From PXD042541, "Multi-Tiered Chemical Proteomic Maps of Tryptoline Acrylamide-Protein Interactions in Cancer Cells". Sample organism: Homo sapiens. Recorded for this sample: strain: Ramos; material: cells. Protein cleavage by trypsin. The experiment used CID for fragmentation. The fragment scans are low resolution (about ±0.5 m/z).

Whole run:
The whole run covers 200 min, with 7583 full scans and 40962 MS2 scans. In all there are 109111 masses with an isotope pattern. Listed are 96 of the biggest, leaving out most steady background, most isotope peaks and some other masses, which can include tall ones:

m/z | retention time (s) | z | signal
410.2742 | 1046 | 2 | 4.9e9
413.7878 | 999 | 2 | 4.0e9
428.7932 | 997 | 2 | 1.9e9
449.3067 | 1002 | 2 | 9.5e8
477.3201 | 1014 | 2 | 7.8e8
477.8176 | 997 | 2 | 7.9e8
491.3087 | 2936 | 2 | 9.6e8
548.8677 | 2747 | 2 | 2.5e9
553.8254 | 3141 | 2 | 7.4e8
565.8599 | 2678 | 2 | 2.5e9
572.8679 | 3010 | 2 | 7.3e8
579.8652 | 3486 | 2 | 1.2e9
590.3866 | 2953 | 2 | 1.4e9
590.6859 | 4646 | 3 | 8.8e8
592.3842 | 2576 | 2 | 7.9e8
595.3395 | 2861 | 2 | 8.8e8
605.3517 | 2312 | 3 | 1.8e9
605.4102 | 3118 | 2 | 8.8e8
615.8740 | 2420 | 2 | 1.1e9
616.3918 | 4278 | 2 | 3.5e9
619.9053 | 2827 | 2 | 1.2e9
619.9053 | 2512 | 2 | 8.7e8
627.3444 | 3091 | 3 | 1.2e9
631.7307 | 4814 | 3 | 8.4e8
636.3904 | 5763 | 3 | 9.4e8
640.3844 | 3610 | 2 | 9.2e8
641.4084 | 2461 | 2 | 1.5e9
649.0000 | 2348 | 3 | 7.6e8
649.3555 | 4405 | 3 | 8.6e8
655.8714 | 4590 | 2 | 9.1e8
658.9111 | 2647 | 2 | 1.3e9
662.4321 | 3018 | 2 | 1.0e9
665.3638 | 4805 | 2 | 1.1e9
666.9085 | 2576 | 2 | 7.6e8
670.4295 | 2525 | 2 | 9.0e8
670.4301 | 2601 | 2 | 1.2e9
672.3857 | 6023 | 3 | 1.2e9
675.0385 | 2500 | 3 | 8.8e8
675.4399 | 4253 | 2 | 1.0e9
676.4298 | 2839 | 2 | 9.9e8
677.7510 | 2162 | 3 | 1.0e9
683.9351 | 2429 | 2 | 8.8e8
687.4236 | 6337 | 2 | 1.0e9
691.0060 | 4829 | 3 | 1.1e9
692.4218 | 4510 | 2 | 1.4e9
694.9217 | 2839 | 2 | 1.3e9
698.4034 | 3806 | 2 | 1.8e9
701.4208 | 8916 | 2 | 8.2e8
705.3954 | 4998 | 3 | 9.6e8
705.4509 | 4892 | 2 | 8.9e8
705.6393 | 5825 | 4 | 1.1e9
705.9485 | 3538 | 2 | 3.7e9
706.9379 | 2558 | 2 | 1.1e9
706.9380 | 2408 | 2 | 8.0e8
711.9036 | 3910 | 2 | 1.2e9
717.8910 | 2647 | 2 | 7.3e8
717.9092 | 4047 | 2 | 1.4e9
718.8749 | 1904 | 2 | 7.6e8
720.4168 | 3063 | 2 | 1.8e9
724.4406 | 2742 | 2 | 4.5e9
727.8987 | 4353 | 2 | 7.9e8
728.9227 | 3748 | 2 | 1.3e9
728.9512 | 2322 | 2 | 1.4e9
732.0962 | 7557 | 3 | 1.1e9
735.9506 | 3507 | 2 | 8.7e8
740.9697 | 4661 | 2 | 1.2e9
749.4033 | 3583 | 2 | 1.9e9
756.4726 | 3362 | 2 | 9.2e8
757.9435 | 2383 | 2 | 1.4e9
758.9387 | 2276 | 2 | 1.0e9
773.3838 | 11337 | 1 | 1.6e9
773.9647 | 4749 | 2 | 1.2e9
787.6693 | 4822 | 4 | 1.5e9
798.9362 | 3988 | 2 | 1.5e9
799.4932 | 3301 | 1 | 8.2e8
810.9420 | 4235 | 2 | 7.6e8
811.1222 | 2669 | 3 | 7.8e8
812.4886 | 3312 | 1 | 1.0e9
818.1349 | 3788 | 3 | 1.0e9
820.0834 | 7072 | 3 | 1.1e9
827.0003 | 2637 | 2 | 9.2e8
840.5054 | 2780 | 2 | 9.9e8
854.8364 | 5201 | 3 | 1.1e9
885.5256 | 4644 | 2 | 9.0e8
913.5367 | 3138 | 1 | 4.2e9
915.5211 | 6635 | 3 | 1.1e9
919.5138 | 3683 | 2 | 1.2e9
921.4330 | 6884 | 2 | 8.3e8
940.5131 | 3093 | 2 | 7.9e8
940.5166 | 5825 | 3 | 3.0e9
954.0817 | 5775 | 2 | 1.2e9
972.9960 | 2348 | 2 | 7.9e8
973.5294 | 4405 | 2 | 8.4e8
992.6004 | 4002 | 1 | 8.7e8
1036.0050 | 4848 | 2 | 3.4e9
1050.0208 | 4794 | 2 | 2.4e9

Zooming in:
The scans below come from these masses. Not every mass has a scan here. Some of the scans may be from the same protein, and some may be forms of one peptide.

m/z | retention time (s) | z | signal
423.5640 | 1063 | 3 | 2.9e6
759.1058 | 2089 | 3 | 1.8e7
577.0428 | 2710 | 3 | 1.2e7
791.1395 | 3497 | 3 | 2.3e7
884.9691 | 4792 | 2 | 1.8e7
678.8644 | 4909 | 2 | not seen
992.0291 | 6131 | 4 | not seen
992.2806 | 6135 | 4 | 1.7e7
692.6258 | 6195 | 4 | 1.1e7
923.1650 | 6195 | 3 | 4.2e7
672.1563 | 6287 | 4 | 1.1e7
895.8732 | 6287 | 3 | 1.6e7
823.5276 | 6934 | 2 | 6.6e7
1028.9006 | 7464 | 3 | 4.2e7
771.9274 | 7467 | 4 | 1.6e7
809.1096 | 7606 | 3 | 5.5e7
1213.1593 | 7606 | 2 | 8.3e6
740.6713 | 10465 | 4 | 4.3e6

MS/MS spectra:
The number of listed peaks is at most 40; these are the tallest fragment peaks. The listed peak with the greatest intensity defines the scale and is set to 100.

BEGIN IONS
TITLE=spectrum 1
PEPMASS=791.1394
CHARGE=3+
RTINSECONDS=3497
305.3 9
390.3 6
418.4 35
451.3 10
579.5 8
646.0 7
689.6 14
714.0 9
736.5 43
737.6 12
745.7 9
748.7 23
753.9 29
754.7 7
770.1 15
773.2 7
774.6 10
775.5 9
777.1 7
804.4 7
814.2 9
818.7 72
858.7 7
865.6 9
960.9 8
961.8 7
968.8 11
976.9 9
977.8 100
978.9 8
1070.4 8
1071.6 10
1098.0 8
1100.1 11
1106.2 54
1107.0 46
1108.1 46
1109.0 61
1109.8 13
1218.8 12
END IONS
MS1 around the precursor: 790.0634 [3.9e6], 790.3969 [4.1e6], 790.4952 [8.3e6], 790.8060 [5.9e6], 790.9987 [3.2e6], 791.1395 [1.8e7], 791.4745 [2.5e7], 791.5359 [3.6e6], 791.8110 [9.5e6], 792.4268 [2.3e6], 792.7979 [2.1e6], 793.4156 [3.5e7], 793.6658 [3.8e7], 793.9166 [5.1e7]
Candidates: {"(tmtpro)-LPTELSK(tmtpro)EEPSTK(tmtpro)": 0.99}
Peak identities: 390.3 = a1, 418.4 = b1, 451.3 = y1, 689.6 = b7^2, 714.0 = y7^2, 736.5 = y4, 737.6 = y4 isotope, 745.7 = b4 or b8-NH3^2, 748.7 = y8-H2O^2, 753.9 = b8^2, 814.2 = y9^2, 818.7 = b9^2, 858.7 = b5, 865.6 = y5, 960.9 = b12^2, 968.8 = y12-H2O^2, 977.8 = y12^2

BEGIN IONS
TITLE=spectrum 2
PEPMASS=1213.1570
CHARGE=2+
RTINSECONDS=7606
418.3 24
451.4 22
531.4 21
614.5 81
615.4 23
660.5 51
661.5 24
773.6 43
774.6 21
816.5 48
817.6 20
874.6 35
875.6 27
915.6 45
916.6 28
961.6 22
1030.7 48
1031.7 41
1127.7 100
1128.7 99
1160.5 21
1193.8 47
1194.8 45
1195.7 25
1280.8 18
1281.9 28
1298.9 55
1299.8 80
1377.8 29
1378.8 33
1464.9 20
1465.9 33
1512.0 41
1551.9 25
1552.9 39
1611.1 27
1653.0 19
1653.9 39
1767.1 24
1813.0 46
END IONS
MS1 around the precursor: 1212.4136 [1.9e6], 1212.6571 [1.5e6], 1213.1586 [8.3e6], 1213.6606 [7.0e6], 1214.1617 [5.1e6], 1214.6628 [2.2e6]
Candidates: {"(tmtpro)-LLELTSSYSPDVSDYK(tmtpro)": 0.99}
Peak identities: 418.3 = b1, 451.4 = y1, 531.4 = b2, 614.5 = y2, 615.4 = y2 isotope, 660.5 = b3, 661.5 = b3 isotope, 773.6 = b4, 774.6 = b4 isotope, 816.5 = y4, 817.6 = y4 isotope, 874.6 = b5, 915.6 = y5, 916.6 = y5 isotope, 961.6 = b6, 1030.7 = y6, 1127.7 = y7, 1193.8 = b8-H2O, 1280.8 = b9-H2O, 1298.9 = b9, 1377.8 = y9, 1464.9 = y10, 1551.9 = y11, 1653.0 = y12

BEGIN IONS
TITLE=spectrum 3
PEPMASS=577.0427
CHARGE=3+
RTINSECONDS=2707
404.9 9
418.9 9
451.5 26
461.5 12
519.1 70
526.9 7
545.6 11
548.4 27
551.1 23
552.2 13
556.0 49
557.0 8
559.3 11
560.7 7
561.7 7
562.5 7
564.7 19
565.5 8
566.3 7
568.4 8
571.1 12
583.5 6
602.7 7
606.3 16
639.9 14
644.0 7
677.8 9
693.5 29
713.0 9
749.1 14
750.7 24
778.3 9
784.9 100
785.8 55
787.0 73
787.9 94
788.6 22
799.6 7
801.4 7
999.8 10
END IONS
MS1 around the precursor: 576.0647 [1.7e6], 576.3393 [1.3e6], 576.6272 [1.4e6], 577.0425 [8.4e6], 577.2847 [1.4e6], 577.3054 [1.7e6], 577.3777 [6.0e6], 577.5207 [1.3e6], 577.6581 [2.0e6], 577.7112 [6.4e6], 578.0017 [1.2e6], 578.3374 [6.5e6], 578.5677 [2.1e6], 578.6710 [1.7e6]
Candidates: {"(tmtpro)-AK(tmtpro)LDELK(tmtpro)": 0.95}
Peak identities: 404.9 = y4^2 or b2^2, 451.5 = y1, 461.5 = y5^2 or b3^2, 519.1 = b4^2, 564.7 = y2, 583.5 = b5^2, 639.9 = b6^2, 677.8 = y6^2, 693.5 = y3

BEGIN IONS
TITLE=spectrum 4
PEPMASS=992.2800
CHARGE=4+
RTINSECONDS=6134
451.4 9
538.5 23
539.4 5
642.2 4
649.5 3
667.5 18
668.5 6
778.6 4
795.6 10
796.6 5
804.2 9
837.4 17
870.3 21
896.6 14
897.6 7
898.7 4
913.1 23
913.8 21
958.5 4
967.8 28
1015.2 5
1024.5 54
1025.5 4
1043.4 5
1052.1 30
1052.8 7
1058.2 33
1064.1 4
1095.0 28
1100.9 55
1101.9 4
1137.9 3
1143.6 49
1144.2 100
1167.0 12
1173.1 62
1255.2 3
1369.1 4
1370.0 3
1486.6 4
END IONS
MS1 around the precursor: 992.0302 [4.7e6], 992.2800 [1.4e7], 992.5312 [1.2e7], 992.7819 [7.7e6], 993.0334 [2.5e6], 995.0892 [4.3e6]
Candidates: {"(tmtpro)-EPGK(tmtpro)FDLVYHNENGAEVVEYAVTQESK(tmtpro) as its M+1 isotope": 0.40, "(tmtpro)-EPGK(tmtpro)FDLVYHNEN(deam)GAEVVEYAVTQESK(tmtpro)": 0.35, "(tmtpro)-EPGK(tmtpro)FDLVYHN(deam)ENGAEVVEYAVTQESK(tmtpro)": 0.05}
Peak identities, taking the likeliest candidate: 451.4 = y1, 538.5 = y2, 539.4 = y2 isotope, 642.2 = b6^2, 649.5 = y3-H2O, 667.5 = y3, 668.5 = y3 isotope, 778.6 = y4-NH3, 795.6 = y4, 796.6 = y4 isotope, 804.2 = b16^3, 896.6 = y5, 897.6 = y5 isotope, 913.1 = b19^3, 1143.6 = b25^3

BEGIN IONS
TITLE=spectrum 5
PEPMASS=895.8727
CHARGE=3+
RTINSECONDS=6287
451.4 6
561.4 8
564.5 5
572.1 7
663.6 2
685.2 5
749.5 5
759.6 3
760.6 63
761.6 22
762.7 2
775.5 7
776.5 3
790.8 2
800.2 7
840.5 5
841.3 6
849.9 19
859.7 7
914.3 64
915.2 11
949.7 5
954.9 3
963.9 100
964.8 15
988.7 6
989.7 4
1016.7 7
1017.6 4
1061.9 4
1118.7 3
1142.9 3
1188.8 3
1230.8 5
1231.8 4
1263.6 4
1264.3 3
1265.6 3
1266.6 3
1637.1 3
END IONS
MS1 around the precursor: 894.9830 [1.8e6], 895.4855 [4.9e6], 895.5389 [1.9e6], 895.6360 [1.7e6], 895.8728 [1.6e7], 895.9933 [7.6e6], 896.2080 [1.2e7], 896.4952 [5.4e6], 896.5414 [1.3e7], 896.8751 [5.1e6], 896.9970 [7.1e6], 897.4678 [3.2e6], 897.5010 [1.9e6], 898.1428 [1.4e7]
Candidates: {"(tmtpro)-LK(tmtpro)YEPEETVEVPVLK(tmtpro)": 0.99}
Peak identities: 451.4 = y1, 564.5 = y2, 572.1 = b4^2, 663.6 = y3, 685.2 = b6^2, 749.5 = b7^2, 760.6 = y4, 761.6 = y4 isotope, 800.2 = b8^2, 840.5 = b9-H2O^2, 849.9 = b9^2, 859.7 = y5, 914.3 = b10^2, 963.9 = b11^2, 988.7 = y6, 989.7 = y6 isotope, 1061.9 = b13^2, 1142.9 = b4, 1188.8 = y8

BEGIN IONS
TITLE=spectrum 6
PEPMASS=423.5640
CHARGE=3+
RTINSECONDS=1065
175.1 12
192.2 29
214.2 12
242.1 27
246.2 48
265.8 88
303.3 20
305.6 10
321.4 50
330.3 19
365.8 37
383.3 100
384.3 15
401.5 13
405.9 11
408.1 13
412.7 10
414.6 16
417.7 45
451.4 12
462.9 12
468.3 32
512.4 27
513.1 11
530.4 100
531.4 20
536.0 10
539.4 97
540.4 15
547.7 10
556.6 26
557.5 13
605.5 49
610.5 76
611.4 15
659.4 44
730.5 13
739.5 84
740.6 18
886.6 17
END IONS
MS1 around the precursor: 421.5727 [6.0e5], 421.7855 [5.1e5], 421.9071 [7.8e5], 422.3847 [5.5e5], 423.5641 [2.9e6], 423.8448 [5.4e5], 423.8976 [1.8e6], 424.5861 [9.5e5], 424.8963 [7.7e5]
Candidates: {"(tmtpro)-YAAEFHAR": 0.99}
Peak identities: 175.1 = y1, 192.2 = y3^2, 246.2 = y2, 265.8 = y4^2, 330.3 = y5^2, 365.8 = y6^2, 383.3 = y3, 384.3 = y3 isotope, 401.5 = y7^2, 417.7 = p-H2O^3, 468.3 = b1, 512.4 = b6^2, 530.4 = y4, 531.4 = y4 isotope, 539.4 = b2, 540.4 = b2 isotope, 610.5 = b3, 611.4 = b3 isotope, 659.4 = y5, 730.5 = y6, 739.5 = b4, 740.6 = b4 isotope, 886.6 = b5

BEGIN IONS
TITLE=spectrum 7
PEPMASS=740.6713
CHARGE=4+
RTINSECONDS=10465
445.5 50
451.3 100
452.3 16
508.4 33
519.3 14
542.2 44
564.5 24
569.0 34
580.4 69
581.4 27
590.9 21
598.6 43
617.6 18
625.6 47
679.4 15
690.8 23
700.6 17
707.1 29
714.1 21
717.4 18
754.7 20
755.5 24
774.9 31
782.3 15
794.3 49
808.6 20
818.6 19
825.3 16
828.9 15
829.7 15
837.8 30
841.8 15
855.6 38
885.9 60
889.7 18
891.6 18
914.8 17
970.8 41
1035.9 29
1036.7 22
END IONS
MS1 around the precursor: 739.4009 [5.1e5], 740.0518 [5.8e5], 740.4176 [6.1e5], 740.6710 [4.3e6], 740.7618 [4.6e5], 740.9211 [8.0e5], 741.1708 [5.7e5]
Candidates: {"(tmtpro)-FSLTSELLDSESLTELPLVEK(tmtpro) as its M+1 isotope": 0.90}
Peak identities: 445.5 = y5^2, 451.3 = y1, 580.4 = y2, 581.4 = y2 isotope, 679.4 = y3, 717.4 = y10^2, 825.3 = y12^2, 889.7 = y5, 914.8 = b14^2, 1035.9 = b16^2

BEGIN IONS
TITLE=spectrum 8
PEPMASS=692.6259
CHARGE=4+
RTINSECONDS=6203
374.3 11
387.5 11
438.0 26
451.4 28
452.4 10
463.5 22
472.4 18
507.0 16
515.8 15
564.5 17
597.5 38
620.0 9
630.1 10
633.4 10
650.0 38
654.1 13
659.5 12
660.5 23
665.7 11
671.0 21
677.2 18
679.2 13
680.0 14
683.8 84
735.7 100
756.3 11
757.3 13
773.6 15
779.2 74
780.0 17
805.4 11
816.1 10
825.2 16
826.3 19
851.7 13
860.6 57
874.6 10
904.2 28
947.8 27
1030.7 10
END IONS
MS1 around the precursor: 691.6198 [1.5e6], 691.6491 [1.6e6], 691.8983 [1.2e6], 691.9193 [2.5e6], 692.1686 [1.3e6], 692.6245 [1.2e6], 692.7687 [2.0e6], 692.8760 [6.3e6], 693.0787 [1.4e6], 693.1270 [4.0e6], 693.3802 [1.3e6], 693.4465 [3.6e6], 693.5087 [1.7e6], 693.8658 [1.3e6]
Against scan 2, the neutral mass is about 342.18 Da heavier. The peaks in common include scan 2's b3, b4 and b5.
Candidates: {"(tmtpro)-LLELTSSYSPDVSDYK(tmtpro)EGR": 0.90}
Peak identities: 650.0 = b9^2, 660.5 = b3, 735.7 = y10^2, 756.3 = b11^2, 773.6 = b4, 779.2 = y11^2, 805.4 = b12^2, 860.6 = y12^2, 874.6 = b5, 904.2 = y13^2, 947.8 = y14^2, 1030.7 = b7-H2O

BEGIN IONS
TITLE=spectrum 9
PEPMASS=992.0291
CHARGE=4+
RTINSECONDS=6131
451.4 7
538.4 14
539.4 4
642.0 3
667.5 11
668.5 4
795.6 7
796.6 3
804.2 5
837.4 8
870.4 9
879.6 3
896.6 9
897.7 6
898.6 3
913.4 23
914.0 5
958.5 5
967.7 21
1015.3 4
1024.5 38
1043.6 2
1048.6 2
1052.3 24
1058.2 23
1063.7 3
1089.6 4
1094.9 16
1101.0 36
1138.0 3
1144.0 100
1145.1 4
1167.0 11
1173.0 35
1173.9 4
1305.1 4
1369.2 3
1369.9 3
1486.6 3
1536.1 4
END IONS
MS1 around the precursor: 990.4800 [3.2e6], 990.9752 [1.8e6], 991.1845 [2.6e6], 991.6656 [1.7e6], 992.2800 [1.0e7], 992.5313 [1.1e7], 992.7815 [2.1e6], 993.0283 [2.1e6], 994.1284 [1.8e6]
Candidates: {"(tmtpro)-EPGK(tmtpro)FDLVYHNENGAEVVEYAVTQESK(tmtpro)": 0.90}
Peak identities: 451.4 = y1, 538.4 = y2, 539.4 = y2 isotope, 642.0 = b6^2, 667.5 = y3, 668.5 = y3 isotope, 795.6 = y4, 796.6 = y4 isotope, 896.6 = y5, 897.7 = y5 isotope, 1048.6 = y7-H2O

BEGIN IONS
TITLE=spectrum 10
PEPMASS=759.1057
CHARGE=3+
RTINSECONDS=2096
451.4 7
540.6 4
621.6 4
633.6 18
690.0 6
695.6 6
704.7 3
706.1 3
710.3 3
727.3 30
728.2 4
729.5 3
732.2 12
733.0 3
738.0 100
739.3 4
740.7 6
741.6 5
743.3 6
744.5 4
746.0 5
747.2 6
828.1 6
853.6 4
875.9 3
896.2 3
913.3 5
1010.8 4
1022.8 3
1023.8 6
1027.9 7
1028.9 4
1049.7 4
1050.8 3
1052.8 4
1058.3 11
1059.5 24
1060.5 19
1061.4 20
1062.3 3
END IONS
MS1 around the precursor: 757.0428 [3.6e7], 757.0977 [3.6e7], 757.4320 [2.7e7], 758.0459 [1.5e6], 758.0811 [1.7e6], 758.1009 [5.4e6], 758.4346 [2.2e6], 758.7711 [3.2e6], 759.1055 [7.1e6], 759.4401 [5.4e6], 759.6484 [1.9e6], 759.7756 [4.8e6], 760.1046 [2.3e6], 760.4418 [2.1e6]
Candidates: {"(tmtpro)-QGNK(tmtpro)NDLEM(ox)GIK(tmtpro)": 0.90}
Peak identities: 451.4 = y1, 621.6 = y3, 633.6 = b6^2, 690.0 = b7^2, 1010.8 = y6

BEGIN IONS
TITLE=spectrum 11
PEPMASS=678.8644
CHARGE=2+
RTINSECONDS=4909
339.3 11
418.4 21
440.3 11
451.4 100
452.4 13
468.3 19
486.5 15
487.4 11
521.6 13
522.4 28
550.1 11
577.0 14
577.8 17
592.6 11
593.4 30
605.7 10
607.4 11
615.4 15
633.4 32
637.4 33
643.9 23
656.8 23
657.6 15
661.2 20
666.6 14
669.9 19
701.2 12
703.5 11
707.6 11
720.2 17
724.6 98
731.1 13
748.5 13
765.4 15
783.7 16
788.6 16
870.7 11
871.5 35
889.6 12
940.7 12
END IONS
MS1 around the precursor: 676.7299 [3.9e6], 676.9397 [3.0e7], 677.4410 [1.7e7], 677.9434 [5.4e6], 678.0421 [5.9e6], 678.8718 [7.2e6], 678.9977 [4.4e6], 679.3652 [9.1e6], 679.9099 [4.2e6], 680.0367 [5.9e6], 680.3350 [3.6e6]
Candidates: {"EENLFSWK(tmtpro)": 0.99}
Peak identities: 451.4 = y1, 452.4 = y1 isotope, 468.3 = b4-H2O, 550.1 = y6^2, 633.4 = b5, 637.4 = y2, 669.9 = p-H2O^2, 724.6 = y3, 871.5 = y4

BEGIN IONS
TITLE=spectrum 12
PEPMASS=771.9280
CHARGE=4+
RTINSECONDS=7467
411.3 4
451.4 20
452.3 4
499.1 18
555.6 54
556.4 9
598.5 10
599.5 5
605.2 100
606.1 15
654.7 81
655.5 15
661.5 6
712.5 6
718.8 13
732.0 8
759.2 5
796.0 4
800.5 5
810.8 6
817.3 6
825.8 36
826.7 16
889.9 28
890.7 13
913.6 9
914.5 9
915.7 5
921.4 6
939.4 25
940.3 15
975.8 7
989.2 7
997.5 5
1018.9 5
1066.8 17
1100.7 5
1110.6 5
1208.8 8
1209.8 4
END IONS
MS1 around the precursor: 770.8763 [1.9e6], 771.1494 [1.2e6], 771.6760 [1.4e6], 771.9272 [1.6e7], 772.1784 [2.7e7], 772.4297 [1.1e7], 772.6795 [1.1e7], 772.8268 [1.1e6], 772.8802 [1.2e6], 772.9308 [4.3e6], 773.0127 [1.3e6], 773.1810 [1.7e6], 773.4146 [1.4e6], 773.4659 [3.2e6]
Candidates: {"(tmtpro)-STTSGEELVVQVPVVDVQSNNFK(tmtpro)": 0.90}
Peak identities: 451.4 = y1, 452.3 = y1 isotope, 499.1 = b7^2, 555.6 = b8^2, 598.5 = y2, 599.5 = y2 isotope, 605.2 = b9^2, 654.7 = b10^2, 712.5 = y3, 718.8 = b11^2, 825.8 = y12^2, 889.9 = y13^2, 913.6 = y5, 939.4 = y14^2, 1100.7 = y17-H2O^2, 1208.8 = b9, 1209.8 = b9 isotope

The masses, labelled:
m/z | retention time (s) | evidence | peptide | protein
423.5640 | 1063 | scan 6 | (tmtpro)-YAAEFHAR | TOE1
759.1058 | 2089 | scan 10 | (tmtpro)-QGNK(tmtpro)NDLEM(ox)GIK(tmtpro) | TOE1
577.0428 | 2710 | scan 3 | (tmtpro)-AK(tmtpro)LDELK(tmtpro) | SPDL1 (or a close relative)
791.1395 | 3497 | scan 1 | (tmtpro)-LPTELSK(tmtpro)EEPSTK(tmtpro) | COIL
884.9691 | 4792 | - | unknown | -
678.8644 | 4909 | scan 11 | EENLFSWK(tmtpro) | COIL
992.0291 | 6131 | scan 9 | (tmtpro)-EPGK(tmtpro)FDLVYHNENGAEVVEYAVTQESK(tmtpro) | COIL
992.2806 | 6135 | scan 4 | (tmtpro)-EPGK(tmtpro)FDLVYHNENGAEVVEYAVTQESK(tmtpro) as its M+1 isotope (modification uncertain) | COIL
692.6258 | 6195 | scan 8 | (tmtpro)-LLELTSSYSPDVSDYK(tmtpro)EGR | COIL
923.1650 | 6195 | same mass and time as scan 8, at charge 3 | (tmtpro)-LLELTSSYSPDVSDYK(tmtpro)EGR | COIL
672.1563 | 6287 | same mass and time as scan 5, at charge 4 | (tmtpro)-LK(tmtpro)YEPEETVEVPVLK(tmtpro) | SPDL1
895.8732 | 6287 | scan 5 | (tmtpro)-LK(tmtpro)YEPEETVEVPVLK(tmtpro) | SPDL1
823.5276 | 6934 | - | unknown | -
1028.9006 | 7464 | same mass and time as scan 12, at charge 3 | (tmtpro)-STTSGEELVVQVPVVDVQSNNFK(tmtpro) | TOE1
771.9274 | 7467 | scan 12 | (tmtpro)-STTSGEELVVQVPVVDVQSNNFK(tmtpro) | TOE1
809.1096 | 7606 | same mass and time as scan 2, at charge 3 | (tmtpro)-LLELTSSYSPDVSDYK(tmtpro) | COIL
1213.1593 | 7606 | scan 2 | (tmtpro)-LLELTSSYSPDVSDYK(tmtpro) | COIL
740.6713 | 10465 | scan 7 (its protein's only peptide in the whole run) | (tmtpro)-FSLTSELLDSESLTELPLVEK(tmtpro) as its M+1 isotope | AP4E1 (rests on one peptide)

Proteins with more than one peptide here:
- Scans 1, 2, 4, 8, 9 and 11: 5 peptides of Coilin (COIL, P38432). These scans cover residues 275-287, 398-405, 481-499 and 523-549 of its 576 residues.
- Scans 3 and 5: 2 peptides of Protein Spindly (SPDL1, Q96EA4). These scans cover residues 429-450 of its 605 residues. 1 of the peptides could also come from a close relative.
- Scans 6, 10 and 12: 3 peptides of Target of EGR1 protein 1 (TOE1, Q96GM8). These scans cover residues 23-45, 231-238 and 397-408 of its 510 residues.